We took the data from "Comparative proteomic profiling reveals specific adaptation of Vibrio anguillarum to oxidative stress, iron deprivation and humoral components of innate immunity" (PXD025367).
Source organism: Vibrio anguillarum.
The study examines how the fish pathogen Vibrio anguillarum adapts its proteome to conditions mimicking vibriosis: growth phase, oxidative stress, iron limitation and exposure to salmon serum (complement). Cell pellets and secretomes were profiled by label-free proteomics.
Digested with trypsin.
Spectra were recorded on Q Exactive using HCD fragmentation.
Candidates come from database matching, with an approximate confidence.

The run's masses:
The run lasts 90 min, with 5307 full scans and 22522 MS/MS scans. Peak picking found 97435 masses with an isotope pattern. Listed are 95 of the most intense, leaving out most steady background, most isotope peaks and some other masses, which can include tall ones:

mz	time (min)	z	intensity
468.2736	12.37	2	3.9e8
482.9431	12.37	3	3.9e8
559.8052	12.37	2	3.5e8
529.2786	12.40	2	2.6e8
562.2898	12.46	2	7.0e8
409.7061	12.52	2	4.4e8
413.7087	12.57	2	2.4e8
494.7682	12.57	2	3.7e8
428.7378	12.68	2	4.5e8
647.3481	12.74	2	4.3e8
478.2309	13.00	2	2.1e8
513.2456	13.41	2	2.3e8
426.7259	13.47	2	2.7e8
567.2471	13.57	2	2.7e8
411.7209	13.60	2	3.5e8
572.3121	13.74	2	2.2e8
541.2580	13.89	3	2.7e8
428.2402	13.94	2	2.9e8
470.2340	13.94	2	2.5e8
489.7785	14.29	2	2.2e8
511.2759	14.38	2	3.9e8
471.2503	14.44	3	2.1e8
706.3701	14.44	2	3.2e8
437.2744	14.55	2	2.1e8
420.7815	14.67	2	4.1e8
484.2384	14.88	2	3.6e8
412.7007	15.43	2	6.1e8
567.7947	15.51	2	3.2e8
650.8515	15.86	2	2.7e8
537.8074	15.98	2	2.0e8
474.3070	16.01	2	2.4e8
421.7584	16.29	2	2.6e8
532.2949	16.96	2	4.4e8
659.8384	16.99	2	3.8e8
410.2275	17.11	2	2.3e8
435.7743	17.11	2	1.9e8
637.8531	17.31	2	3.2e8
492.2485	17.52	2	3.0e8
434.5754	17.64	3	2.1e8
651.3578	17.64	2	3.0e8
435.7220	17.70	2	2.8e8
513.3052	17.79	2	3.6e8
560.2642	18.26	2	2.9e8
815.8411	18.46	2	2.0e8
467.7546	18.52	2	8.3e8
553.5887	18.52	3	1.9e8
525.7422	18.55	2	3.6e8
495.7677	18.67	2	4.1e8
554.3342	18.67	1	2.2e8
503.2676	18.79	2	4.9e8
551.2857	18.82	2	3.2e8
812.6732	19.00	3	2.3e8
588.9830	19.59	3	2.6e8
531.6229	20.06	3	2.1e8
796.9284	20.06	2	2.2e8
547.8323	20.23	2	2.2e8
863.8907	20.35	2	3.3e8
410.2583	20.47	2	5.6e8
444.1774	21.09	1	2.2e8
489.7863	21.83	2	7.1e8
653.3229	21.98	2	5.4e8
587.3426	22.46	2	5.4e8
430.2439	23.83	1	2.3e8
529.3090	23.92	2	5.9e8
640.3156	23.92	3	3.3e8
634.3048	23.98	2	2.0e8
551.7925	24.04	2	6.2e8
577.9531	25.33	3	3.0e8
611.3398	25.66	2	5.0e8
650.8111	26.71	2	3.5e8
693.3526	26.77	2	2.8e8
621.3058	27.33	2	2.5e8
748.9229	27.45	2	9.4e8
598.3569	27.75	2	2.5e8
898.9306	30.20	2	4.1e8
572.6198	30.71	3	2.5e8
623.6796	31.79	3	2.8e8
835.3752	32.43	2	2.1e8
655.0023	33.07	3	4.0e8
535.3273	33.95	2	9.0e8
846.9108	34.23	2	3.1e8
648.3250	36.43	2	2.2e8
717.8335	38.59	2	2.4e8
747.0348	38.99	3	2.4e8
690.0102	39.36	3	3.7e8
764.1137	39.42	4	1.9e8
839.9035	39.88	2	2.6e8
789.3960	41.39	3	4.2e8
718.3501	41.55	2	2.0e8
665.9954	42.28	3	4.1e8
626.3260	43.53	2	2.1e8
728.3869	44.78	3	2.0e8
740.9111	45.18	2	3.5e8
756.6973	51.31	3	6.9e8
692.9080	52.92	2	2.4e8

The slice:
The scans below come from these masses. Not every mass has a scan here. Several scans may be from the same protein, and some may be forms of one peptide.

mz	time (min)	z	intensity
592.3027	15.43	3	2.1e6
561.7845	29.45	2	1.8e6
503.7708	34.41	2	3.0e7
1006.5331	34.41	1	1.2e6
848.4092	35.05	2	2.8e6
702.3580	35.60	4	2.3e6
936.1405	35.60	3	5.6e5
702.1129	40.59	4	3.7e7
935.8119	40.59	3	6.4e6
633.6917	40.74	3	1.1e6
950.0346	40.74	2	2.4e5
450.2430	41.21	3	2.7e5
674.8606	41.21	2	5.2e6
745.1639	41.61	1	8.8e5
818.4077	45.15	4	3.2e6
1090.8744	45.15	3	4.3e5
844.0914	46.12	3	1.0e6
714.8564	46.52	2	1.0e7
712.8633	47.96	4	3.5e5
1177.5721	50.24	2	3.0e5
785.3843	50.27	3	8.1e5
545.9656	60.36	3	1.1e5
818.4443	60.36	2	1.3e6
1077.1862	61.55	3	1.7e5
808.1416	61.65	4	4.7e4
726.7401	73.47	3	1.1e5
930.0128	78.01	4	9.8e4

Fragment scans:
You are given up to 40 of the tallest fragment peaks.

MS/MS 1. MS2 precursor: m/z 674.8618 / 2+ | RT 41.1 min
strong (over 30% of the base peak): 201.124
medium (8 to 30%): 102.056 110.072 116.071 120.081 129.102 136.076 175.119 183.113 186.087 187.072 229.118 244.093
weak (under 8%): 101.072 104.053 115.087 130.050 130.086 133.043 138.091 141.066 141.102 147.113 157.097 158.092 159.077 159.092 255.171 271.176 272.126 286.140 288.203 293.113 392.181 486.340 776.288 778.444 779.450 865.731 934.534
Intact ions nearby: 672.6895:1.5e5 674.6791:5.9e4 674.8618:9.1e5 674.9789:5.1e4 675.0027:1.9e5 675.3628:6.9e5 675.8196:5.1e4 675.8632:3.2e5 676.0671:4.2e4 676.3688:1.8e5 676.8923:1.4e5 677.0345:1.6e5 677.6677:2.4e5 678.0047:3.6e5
Ion assignments: 175.119 y(1) +R, 288.203 y(2) +L, 486.340 y(4) +VV, 778.444 y(6) +YE, 934.534 y(8) +GV, 229.118 b(2) +DL, 286.140 b(3) +G, 158.092 y(1)-NH3, 271.176 y(2)-NH3, 201.124 a(2), 129.102 int(GV-CO), 157.097 int(GV), 159.077 int(GE-CO), 187.072 int(GE), 244.093 int(GEG), 293.113 int(YE), 392.181 int(VYE), 102.056 imm. E, 136.076 imm. Y, 779.450 y(6) isotope
Assignment: DLGEGVYEVVLR
Est. probability: 99%
Competing matches: none

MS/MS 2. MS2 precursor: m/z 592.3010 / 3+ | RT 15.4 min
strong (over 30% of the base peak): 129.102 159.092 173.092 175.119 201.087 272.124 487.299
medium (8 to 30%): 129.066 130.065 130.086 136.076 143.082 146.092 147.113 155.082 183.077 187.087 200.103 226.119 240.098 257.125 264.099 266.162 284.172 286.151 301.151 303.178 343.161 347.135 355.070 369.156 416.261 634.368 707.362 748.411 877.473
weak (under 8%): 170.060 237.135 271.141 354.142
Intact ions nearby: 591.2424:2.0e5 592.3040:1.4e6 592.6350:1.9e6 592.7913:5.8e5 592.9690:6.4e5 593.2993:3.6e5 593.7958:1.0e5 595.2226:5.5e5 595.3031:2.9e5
Ion assignments: 175.119 y(1) +R, 303.178 y(2) +Q, 416.261 y(3) +I, 487.299 y(4) +A, 634.368 y(5) +F, 748.411 y(6) +N, 201.087 b(2) +AE, 272.124 b(3) +A, 343.161 b(4) +A, 286.151 y(2)-NH3, 183.077 b(2)-H2O, 173.092 a(2), 143.082 int(AA), 200.103 int(AQ), 257.125 int(QQ), 271.141 int(AAQ), 301.151 int(QTA)
Assignment: AEAAQQTAQQNFAIQR
Est. probability: 99%
Competing matches: none

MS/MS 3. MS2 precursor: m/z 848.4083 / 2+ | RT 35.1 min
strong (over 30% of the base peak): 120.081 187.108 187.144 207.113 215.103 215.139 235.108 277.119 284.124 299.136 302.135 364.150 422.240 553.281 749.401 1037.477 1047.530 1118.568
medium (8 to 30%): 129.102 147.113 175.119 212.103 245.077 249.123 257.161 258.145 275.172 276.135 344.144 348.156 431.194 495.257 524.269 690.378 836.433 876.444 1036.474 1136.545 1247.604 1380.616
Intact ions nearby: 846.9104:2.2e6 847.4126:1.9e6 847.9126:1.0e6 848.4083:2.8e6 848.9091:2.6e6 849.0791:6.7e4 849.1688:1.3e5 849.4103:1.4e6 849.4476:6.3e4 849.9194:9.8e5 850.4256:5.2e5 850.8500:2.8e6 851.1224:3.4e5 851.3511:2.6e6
Ion assignments: 147.113 y(1) +K, 275.172 y(2) +Q, 422.240 y(3) +F, 553.281 y(4) +M, 749.401 y(6) +PV, 836.433 y(7) +S, 1047.530 y(9) +PN, 524.269 y(9)^2, 1118.568 y(10) +A, 1247.604 y(11) +E, 215.103 b(2) +DV, 302.135 b(3) +S, 129.102 y(1)-H2O, 257.161 y(2)-H2O, 258.145 y(2)-NH3, 284.124 b(3)-H2O, 431.194 b(4)-H2O, 187.108 a(2), 207.113 int(SF-CO), 212.103 int(PN), 235.108 int(SF), 249.123 int(FE-CO), 276.135 int(FQ), 277.119 int(FE), 299.136 int(PNS), 348.156 int(FEA), 364.150 int(SFE), 495.257 int(PNSPV), 120.081 imm. F
Assignment: DVSFEAPNSPVMFQK
Est. probability: 99%
Competing matches: none

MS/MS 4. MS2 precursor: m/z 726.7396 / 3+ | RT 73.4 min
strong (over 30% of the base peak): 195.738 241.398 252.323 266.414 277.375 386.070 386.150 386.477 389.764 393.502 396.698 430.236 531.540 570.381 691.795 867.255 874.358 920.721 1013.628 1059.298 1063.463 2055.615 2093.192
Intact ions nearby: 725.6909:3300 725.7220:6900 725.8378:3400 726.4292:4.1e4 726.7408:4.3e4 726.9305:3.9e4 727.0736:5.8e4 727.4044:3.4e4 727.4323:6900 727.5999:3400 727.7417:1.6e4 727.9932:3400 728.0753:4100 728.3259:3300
Ion assignments: no ion series assigned
Assignment: unassigned

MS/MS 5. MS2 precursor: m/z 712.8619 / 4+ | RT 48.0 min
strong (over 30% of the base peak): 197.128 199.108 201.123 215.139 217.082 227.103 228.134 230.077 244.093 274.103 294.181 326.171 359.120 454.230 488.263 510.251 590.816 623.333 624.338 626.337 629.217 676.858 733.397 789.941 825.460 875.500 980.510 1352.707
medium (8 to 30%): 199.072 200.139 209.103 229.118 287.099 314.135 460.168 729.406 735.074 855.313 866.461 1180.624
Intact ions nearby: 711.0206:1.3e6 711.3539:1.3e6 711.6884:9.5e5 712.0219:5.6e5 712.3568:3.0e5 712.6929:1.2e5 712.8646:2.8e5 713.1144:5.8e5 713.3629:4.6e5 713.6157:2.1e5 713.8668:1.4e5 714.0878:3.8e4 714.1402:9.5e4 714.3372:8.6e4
Ion assignments: 294.181 y(2) +FK, 488.263 y(4) +GH, 729.406 y(6) +LQ, 866.461 y(7) +H, 980.510 y(8) +N, 1180.624 y(10) +SI, 590.816 y(10)^2, 626.337 y(11)^2 +A, 1352.707 y(12) +T, 676.858 y(12)^2, 733.397 y(13)^2 +L, 789.941 y(14)^2 +L, 825.460 y(15)^2 +A, 230.077 b(2) +[Carbamyl]-GE, 287.099 b(3) +G, 629.217 b(7)-H2O, 855.313 b(9)-H2O, 197.128 int(LT-H2O), 199.072 int(DT-H2O), 199.108 int(PE-CO), 200.139 int(VQ-CO), 201.123 int(SI), 215.139 int(LT), 217.082 int(DT), 227.103 int(PE), 228.134 int(VQ), 229.118 int(EV), 274.103 int(GDT), 314.135 int(SPE), 326.171 int(PEV), 454.230 int(PEVQ), 624.338 int(PEVQVA)
Assignment: [Carbamyl]-GEGDTGSPEVQVALLTASINHLQGHFK
Est. probability: 80%
Competing matches: none

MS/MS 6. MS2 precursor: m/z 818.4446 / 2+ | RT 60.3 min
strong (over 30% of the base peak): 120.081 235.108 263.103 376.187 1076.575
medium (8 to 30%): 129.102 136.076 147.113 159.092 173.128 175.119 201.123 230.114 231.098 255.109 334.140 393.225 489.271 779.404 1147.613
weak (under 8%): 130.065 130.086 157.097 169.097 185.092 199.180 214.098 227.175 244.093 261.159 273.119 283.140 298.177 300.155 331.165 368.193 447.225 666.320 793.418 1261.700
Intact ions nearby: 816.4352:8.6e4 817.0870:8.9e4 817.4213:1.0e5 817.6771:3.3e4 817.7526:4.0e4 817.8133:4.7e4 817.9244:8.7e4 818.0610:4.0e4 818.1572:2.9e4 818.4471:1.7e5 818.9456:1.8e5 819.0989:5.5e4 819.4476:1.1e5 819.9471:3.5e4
Ion assignments: 175.119 y(1) +R, 393.225 y(3) +FA, 666.320 y(6) +SAD, 779.404 y(7) +L, 1076.575 y(10) +PSI, 1147.613 y(11) +A, 263.103 b(2) +DF, 376.187 b(3) +L, 489.271 b(4) +I, 235.108 a(2), 157.097 int(PS-CO), 169.097 int(AP), 173.128 int(SI-CO), 185.092 int(PS), 199.180 int(LI-CO), 201.123 int(SI), 227.175 int(LI), 261.159 int(FL), 298.177 int(PSI), 334.140 int(ADF), 120.081 imm. F
Assignment: DFLIAPSILSADFAR
Est. probability: 99%
Competing matches: none

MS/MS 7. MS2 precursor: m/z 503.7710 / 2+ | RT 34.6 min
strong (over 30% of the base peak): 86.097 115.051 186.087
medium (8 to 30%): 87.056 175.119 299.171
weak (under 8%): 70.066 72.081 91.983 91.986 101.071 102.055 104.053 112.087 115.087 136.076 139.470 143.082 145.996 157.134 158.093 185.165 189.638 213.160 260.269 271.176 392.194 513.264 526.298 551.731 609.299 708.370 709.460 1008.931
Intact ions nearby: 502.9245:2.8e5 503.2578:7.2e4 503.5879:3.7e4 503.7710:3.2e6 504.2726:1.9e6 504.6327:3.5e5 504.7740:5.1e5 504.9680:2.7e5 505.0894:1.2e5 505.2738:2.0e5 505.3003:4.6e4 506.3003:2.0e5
Ion assignments: 175.119 y(1) +R, 609.299 y(5), 708.370 y(6) +V, 115.051 b(1) +[Carbamyl]-A, 186.087 b(2) +A, 299.171 b(3) +I, 392.194 y(3)-NH3, 87.056 a(1), 158.093 a(2), 271.176 a(3), 185.165 int(IV-CO), 213.160 int(IV), 72.081 imm. V, 86.097 imm. L/I, 102.055 imm. E, 112.087 imm. R-NH3, 136.076 imm. Y
Assignment: [Carbamyl]-AAIVAEYAR
Est. probability: 85%
Competing matches: none

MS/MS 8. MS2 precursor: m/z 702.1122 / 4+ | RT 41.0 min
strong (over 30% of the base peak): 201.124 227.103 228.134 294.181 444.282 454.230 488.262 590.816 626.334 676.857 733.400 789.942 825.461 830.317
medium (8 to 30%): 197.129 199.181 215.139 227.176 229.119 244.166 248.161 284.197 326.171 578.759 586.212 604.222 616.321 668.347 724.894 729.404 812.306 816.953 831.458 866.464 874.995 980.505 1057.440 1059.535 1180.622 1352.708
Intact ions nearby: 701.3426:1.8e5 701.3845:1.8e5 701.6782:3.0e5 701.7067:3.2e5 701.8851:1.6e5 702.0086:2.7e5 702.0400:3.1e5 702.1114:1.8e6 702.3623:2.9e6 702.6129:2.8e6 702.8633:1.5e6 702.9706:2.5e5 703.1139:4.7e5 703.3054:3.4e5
Ion assignments: 294.181 y(2) +FK, 488.262 y(4) +GH, 616.321 y(5) +Q, 729.404 y(6) +L, 866.464 y(7) +H, 980.505 y(8) +N, 1180.622 y(10) +SI, 590.816 y(10)^2, 626.334 y(11)^2 +A, 1352.708 y(12) +T, 676.857 y(12)^2, 733.400 y(13)^2 +L, 789.942 y(14)^2 +L, 825.461 y(15)^2 +A, 874.995 y(16)^2 +V, 604.222 b(7), 830.317 b(9) +PE, 1057.440 b(11) +VQ, 668.347 y(12)-NH3^2, 816.953 y(15)-NH3^2, 586.212 b(7)-H2O, 812.306 b(9)-H2O, 197.129 int(LT-H2O), 199.181 int(LL-CO), 201.124 int(SI), 215.139 int(LT), 227.103 int(PE), 227.176 int(LL), 228.134 int(VQ), 229.119 int(EV), 284.197 int(VAL), 326.171 int(PEV), 454.230 int(PEVQ)
Assignment: GEGDTGSPEVQVALLTASINHLQGHFK
Est. probability: 99%
Competing matches: none

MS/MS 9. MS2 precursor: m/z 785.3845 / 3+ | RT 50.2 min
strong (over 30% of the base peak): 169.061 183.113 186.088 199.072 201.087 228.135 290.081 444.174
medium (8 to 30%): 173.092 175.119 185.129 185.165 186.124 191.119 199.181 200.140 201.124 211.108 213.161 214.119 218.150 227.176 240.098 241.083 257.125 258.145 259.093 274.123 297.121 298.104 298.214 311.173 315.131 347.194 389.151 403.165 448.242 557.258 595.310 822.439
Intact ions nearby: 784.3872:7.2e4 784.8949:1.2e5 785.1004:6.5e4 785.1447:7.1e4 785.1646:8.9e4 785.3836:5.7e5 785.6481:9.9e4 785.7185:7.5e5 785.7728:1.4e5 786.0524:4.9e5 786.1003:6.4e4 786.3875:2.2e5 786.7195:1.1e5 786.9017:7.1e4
Ion assignments: 347.194 y(3) +AEK, 448.242 y(4) +T, 595.310 y(5) +F, 822.439 y(8) +GGI, 186.088 b(2) +NA, 315.131 b(3) +E, 444.174 b(4) +E, 557.258 b(5) +I, 258.145 y(2)-H2O, 169.061 b(2)-NH3, 297.121 b(3)-H2O, 298.104 b(3)-NH3, 228.135 int(GGI), 389.151 int(C[Carbamidomethyl]EV), 403.165 int(LC[Carbamidomethyl]E)
Assignment: NAEEIAFLC[Carbamidomethyl]EVQQGGIFTAEK
Est. probability: 90%
Competing matches: none

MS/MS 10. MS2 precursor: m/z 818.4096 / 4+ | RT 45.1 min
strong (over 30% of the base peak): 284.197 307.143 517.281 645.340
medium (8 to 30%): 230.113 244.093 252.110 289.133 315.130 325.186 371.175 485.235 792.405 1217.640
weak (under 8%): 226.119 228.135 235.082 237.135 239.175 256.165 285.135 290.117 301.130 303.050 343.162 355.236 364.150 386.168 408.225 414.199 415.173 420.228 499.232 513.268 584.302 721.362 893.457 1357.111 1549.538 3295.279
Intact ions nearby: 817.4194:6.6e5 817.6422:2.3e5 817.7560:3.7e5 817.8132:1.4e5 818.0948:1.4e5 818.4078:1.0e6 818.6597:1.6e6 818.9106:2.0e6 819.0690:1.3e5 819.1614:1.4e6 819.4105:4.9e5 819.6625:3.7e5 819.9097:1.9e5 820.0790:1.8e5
Ion assignments: 307.143 y(2) +C[Carbamidomethyl]K, 420.228 y(3) +I, 517.281 y(4) +P, 645.340 y(6) +GA, 792.405 y(7) +F, 893.457 y(8) +T, 1217.640 y(11) +PNL, 284.197 b(3) +VLA, 355.236 b(4) +A, 289.133 y(2)-H2O, 290.117 y(2)-NH3, 226.119 int(GAP), 228.135 int(NL), 237.135 int(VH), 244.093 int(GAD), 252.110 int(NH), 256.165 int(LAA), 285.135 int(HF), 301.130 int(HY), 315.130 int(AGAD), 325.186 int(PNL), 343.162 int(GADV), 371.175 int(PIC[Carbamidomethyl]), 415.173 int(NHY), 499.232 int(VHFD)
Assignment: VLAAGADVVHFDVMDNHYVPNLTFGAPIC[Carbamidomethyl]K
Est. probability: 90%
Competing matches: none

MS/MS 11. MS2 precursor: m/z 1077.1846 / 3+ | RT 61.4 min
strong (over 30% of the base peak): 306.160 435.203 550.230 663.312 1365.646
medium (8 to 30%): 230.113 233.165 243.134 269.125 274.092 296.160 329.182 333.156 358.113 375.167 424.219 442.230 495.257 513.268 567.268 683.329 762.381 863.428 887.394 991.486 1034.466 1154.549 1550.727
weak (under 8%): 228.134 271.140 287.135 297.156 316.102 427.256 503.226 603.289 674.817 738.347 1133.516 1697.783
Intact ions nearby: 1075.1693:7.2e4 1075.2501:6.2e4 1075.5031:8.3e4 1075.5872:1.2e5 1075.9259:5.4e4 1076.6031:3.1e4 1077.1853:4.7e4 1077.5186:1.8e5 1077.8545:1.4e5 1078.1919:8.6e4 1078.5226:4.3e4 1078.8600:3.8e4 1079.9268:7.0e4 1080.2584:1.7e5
Ion assignments: 306.160 y(2) +MR, 435.203 y(3) +E, 550.230 y(4) +D, 663.312 y(5) +I, 762.381 y(6) +V, 863.428 y(7) +T, 991.486 y(8) +Q, 1154.549 y(9) +Y, 1365.646 y(11) +PN, 683.329 y(11)^2, 1550.727 y(13) +GQ, 1697.783 y(14) +F, 243.134 b(2) +EI, 442.230 b(4) +AQ, 513.268 b(5) +A, 887.394 b(9), 1034.466 b(10) +F, 674.817 y(11)-NH3^2, 296.160 b(3)-H2O, 424.219 b(4)-H2O, 495.257 b(5)-H2O, 738.347 b(8)-H2O, 228.134 int(VAG), 230.113 int(QT), 271.140 int(AQA), 287.135 int(AGSA), 329.182 int(QTV), 333.156 int(FGQ), 375.167 int(PNY), 503.226 int(QPNY)
Assignment: EIAQAGADMFVAGSAIFGQPNYQTVIDEMR
Est. probability: 99%
Competing matches: none

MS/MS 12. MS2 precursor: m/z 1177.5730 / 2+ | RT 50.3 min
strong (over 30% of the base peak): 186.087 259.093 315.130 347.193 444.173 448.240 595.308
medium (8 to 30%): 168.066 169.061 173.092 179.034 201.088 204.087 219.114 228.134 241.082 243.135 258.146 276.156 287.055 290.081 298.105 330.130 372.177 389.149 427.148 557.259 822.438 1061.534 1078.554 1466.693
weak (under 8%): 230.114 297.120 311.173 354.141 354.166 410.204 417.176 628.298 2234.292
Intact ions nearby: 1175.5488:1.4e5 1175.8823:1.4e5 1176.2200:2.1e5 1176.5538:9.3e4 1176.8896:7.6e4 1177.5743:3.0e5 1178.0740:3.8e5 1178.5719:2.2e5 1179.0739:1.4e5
The same neutral mass as scan 9, in a different charge state and at about the same time. Shared peaks include that scan's b(2), b(3), b(4), b(5), y(3), y(4), y(5) and y(8).
Ion assignments: 276.156 y(2) +EK, 347.193 y(3) +A, 448.240 y(4) +T, 595.308 y(5) +F, 822.438 y(8) +GGI, 1078.554 y(10) +QQ, 1466.693 y(13) +C[Carbamidomethyl]EV, 186.087 b(2) +NA, 315.130 b(3) +E, 444.173 b(4) +E, 557.259 b(5) +I, 628.298 b(6) +A, 258.146 y(2)-H2O, 1061.534 y(10)-NH3, 169.061 b(2)-NH3, 297.120 b(3)-H2O, 298.105 b(3)-NH3, 427.148 b(4)-NH3, 173.092 int(TA), 201.088 int(AE), 219.114 int(AF), 228.134 int(VQ), 241.082 int(EE-H2O), 243.135 int(EI), 259.093 int(EE), 290.081 int(C[Carbamidomethyl]E), 330.130 int(AEE), 354.166 int(EEI-H2O), 372.177 int(EEI), 389.149 int(C[Carbamidomethyl]EV)
Assignment: NAEEIAFLC[Carbamidomethyl]EVQQGGIFTAEK
Est. probability: 99%
Competing matches: none

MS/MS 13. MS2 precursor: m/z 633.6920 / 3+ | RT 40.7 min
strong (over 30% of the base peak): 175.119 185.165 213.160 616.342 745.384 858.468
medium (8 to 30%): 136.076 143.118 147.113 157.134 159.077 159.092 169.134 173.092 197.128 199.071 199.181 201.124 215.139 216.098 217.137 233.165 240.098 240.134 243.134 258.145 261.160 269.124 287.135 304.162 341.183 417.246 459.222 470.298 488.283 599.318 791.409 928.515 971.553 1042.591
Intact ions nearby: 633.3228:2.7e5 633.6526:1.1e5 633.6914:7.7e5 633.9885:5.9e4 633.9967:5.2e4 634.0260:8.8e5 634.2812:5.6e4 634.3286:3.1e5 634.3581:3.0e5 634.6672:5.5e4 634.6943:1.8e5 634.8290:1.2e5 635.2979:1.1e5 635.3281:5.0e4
Ion assignments: 175.119 y(1) +R, 304.162 y(2) +E, 417.246 y(3) +I, 488.283 y(4) +A, 616.342 y(5) +Q, 745.384 y(6) +E, 858.468 y(7) +I, 971.553 y(8) +L, 1042.591 y(9) +A, 213.160 b(2) +IV, 470.298 b(5) +TGV, 928.515 b(10), 287.135 y(2)-NH3, 599.318 y(5)-NH3, 185.165 a(2), 159.077 int(TG), 173.092 int(TA), 201.124 int(VT), 215.139 int(IE-CO), 216.098 int(SQ), 240.134 int(VTG-H2O), 243.134 int(IE), 258.145 int(VTG)
Assignment: IVTGVTASQALIEQAIER
Est. probability: 99%
Competing matches: none

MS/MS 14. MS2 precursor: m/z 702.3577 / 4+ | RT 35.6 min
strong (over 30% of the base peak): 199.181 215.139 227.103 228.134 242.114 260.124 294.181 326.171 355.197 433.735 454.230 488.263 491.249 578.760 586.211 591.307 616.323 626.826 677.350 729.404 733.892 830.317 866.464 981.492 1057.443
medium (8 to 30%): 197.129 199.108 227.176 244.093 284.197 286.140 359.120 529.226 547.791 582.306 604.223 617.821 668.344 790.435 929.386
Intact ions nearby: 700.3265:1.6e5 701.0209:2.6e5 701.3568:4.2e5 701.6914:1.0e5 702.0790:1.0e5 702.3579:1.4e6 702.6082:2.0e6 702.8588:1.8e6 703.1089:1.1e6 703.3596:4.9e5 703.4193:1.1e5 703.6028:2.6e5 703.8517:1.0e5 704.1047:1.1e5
Against scan 8, this peptide measures about 0.98 Da heavier. Recurring here: scan 8's b(7), b(9), b(11), y(2), y(4), y(5), y(6) and y(7). Shifted by that mass, divided by the ion's charge: scan 8's y(8) to 981.492, y(10)^2 to 591.307, y(11)^2 to 626.826, y(12)^2 to 677.350, y(13)^2 to 733.892.
Ion assignments: 294.181 y(2) +FK, 488.263 y(4) +GH, 616.323 y(5) +Q, 729.404 y(6) +L, 866.464 y(7) +H, 433.735 y(7)^2, 981.492 y(8) +N[Deamidated], 491.249 y(8)^2, 547.791 y(9)^2 +I, 591.307 y(10)^2 +S, 626.826 y(11)^2 +A, 677.350 y(12)^2 +T, 733.892 y(13)^2 +L, 790.435 y(14)^2 +L, 244.093 b(3) +GEG, 359.120 b(4) +D, 604.223 b(7) +TGS, 830.317 b(9) +PE, 929.386 b(10) +V, 1057.443 b(11) +Q, 582.306 y(10)-H2O^2, 617.821 y(11)-H2O^2, 668.344 y(12)-H2O^2, 586.211 b(7)-H2O, 197.129 int(LT-H2O), 199.108 int(PE-CO), 199.181 int(LL-CO), 215.139 int(LT), 227.103 int(PE), 227.176 int(LL), 228.134 int(VQ), 242.114 int(GSP), 260.124 int(TAS), 284.197 int(VAL), 326.171 int(PEV), 454.230 int(PEVQ)
Assignment: GEGDTGSPEVQVALLTASIN[Deamidated]HLQGHFK
Est. probability: 99%
Competing matches: none

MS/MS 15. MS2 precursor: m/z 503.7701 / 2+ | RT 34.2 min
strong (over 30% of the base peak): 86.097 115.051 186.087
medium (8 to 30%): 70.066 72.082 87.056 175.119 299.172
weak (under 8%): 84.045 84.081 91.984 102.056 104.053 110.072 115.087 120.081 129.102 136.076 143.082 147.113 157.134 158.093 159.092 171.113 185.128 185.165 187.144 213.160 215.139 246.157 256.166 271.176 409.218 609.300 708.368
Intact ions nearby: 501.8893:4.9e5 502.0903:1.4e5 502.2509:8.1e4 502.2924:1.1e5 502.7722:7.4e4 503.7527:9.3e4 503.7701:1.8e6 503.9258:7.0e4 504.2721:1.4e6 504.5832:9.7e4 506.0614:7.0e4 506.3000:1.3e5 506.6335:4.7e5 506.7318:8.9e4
The same precursor as scan 7 and at about the same time. The peaks in common include scan 7's b(1), b(2), b(3), y(1), y(5) and y(6).
Ion assignments: 175.119 y(1) +R, 246.157 y(2) +A, 409.218 y(3) +Y, 609.300 y(5) +AE, 708.368 y(6) +V, 115.051 b(1) +[Carbamyl]-A, 186.087 b(2) +A, 299.172 b(3) +I, 87.056 a(1), 158.093 a(2), 271.176 a(3), 157.134 int(AI-CO), 171.113 int(VA), 185.128 int(AI), 185.165 int(IV-CO), 213.160 int(IV), 72.082 imm. V, 84.045 imm. E-H2O, 86.097 imm. L/I, 102.056 imm. E, 136.076 imm. Y
Assignment: [Carbamyl]-AAIVAEYAR
Est. probability: 85%
Competing matches: none

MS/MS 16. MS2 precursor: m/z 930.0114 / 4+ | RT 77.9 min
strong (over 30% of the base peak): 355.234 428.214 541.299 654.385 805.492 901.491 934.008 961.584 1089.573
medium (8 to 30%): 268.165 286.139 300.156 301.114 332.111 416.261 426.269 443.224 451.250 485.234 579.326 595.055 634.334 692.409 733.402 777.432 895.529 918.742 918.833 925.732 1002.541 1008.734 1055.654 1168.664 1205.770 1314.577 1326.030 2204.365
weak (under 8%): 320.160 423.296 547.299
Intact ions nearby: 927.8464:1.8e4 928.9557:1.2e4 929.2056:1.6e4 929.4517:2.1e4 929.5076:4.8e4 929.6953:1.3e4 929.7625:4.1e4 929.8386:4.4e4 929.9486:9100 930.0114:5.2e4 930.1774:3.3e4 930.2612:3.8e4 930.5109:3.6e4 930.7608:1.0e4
Ion assignments: no ion series assigned
Assignment: no confident match

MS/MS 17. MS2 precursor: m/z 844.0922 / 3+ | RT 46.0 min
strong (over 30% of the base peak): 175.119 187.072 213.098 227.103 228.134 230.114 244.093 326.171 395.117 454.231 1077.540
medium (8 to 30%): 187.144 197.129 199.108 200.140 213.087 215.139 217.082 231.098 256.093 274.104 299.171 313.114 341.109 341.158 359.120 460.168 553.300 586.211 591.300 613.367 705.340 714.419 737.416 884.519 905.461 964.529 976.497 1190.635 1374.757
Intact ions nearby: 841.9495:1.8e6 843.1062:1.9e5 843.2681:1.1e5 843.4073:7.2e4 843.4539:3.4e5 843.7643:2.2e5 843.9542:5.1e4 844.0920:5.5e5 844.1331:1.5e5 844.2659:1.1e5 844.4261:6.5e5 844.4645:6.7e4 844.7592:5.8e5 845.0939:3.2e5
Compared with scan 8, this peptide measures about 275.16 Da lighter. Moved by the same mass: that scan's y(4) to 213.098 (y(2) here), y(5) to 341.158 (y(3) here), y(7) to 591.300 (y(5) here), y(8) to 705.340 (y(6) here), y(10) to 905.461 (y(8) here).
Ion assignments: 213.098 y(2) +GH, 341.158 y(3) +Q, 591.300 y(5) +HL, 705.340 y(6) +N, 905.461 y(8) +SI, 976.497 y(9) +A, 1077.540 y(10) +T, 1190.635 y(11) +L, 1374.757 y(13) +AL, 737.416 y(14)^2 +V, 187.072 b(2) +GE, 244.093 b(3) +G, 359.120 b(4) +D, 460.168 b(5) +T, 341.109 b(4)-H2O, 586.211 b(7)-H2O, 256.093 int(GDT-H2O), 274.104 int(GDT), 299.171 int(QVA), 326.171 int(PEV), 454.231 int(PEVQ), 553.300 int(PEVQV)
Assignment: GEGDTGSPEVQVALLTASINHLQGH
Est. probability: 99%
Competing matches: none

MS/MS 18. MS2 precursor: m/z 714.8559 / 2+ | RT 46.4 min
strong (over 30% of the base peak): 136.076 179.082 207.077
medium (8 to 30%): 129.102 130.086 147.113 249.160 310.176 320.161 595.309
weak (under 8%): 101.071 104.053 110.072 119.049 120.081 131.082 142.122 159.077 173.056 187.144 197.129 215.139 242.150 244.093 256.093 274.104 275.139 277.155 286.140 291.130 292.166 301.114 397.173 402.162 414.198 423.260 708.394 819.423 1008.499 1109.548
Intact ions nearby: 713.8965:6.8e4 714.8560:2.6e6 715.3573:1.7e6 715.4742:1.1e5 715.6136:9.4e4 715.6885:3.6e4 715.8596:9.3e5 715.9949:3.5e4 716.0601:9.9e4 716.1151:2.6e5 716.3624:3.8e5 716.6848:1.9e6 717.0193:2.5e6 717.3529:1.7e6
Ion assignments: no ion series assigned
Assignment: none found

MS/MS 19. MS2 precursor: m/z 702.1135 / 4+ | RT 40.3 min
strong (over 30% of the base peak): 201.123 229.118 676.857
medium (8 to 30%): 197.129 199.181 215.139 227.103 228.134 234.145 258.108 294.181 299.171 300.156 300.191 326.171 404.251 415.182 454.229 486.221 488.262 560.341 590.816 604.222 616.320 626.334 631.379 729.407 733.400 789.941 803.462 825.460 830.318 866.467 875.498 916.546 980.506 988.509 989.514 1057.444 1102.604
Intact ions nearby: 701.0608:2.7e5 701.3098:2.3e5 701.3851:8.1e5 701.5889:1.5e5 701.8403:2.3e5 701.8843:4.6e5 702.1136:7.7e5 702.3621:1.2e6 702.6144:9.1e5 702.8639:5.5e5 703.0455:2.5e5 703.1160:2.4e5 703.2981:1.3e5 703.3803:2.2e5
The same precursor as scan 8. Recurring here: that scan's y(7), y(8), y(10)^2, y(11)^2, y(12)^2, y(13)^2, y(14)^2 and y(15)^2.
Ion assignments: 294.181 y(2) +FK, 488.262 y(4) +GH, 616.320 y(5) +Q, 729.407 y(6) +L, 866.467 y(7) +H, 980.506 y(8) +N, 590.816 y(10)^2 +SI, 626.334 y(11)^2 +A, 676.857 y(12)^2 +T, 733.400 y(13)^2 +L, 789.941 y(14)^2 +L, 825.460 y(15)^2 +A, 604.222 b(7), 830.318 b(9) +PE, 1057.444 b(11) +VQ, 299.171 int(QVA), 326.171 int(PEV), 454.229 int(PEVQ)
Assignment: GEGDTGSPEVQVALLTASINHLQGHFK
Est. probability: 99%
Competing matches: none
Looks chimeric with: DIADAITAAGVAVSK (2+, m/z 701.38): 229.118 b(2), 234.145 y(2), 300.156 b(3), 404.251 y(4), 415.182 b(4), 486.221 b(5), 560.341 y(6), 631.379 y(7), 803.462 y(9), 916.546 y(10), 1102.604 y(12)

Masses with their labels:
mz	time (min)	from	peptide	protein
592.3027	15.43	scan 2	AEAAQQTAQQNFAIQR	secB
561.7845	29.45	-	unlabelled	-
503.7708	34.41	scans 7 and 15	[Carbamyl]-AAIVAEYAR	rpsO
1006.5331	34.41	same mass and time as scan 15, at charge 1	[Carbamyl]-AAIVAEYAR	rpsO
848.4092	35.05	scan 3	DVSFEAPNSPVMFQK	secB
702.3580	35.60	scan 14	GEGDTGSPEVQVALLTASIN[Deamidated]HLQGHFK	rpsO
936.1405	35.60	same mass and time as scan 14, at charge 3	GEGDTGSPEVQVALLTASIN[Deamidated]HLQGHFK	rpsO
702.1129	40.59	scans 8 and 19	GEGDTGSPEVQVALLTASINHLQGHFK	rpsO
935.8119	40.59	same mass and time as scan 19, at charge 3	GEGDTGSPEVQVALLTASINHLQGHFK	rpsO
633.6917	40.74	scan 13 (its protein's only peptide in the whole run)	IVTGVTASQALIEQAIER	GTP cyclohydrolase 1 type 2 homolog (A0ABD4QQN4) (rests on one peptide)
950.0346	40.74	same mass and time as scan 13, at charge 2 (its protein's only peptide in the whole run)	IVTGVTASQALIEQAIER	GTP cyclohydrolase 1 type 2 homolog (A0ABD4QQN4) (rests on one peptide)
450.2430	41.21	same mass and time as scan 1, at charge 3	DLGEGVYEVVLR	secB
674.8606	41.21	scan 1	DLGEGVYEVVLR	secB
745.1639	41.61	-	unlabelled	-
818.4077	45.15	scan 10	VLAAGADVVHFDVMDNHYVPNLTFGAPIC[Carbamidomethyl]K	rpe
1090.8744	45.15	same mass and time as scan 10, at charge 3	VLAAGADVVHFDVMDNHYVPNLTFGAPIC[Carbamidomethyl]K	rpe
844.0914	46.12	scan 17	GEGDTGSPEVQVALLTASINHLQGH	rpsO
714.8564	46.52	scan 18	unlabelled	-
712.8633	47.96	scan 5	[Carbamyl]-GEGDTGSPEVQVALLTASINHLQGHFK (uncertain)	rpsO, if the peptide is right
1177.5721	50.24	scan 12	NAEEIAFLC[Carbamidomethyl]EVQQGGIFTAEK	secB
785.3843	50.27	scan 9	NAEEIAFLC[Carbamidomethyl]EVQQGGIFTAEK	secB
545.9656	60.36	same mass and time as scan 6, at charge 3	DFLIAPSILSADFAR	rpe
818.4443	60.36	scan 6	DFLIAPSILSADFAR	rpe
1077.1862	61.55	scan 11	EIAQAGADMFVAGSAIFGQPNYQTVIDEMR	rpe
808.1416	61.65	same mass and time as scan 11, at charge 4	EIAQAGADMFVAGSAIFGQPNYQTVIDEMR	rpe
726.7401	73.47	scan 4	unlabelled	-
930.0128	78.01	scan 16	unlabelled	-

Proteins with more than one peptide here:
- Scans 1, 2, 3, 9 and 12: 4 peptides of Protein-export protein SecB (secB, A0A191W6Q2). These scans cover residues 2-17, 22-36, 52-63 and 70-90 of its 155 residues.
- Scans 6, 10 and 11: 3 peptides of Ribulose-phosphate 3-epimerase (rpe, A0ABR9Z832). These scans cover residues 3-17, 25-54 and 187-216 of its 224 residues.
- Scans 7, 8, 14, 15, 17 and 19: 3 peptides of Small ribosomal subunit protein uS15 (rpsO, A0A191W1T0). These scans cover residues 9-44 of its 89 residues. Scan 5 may belong here too.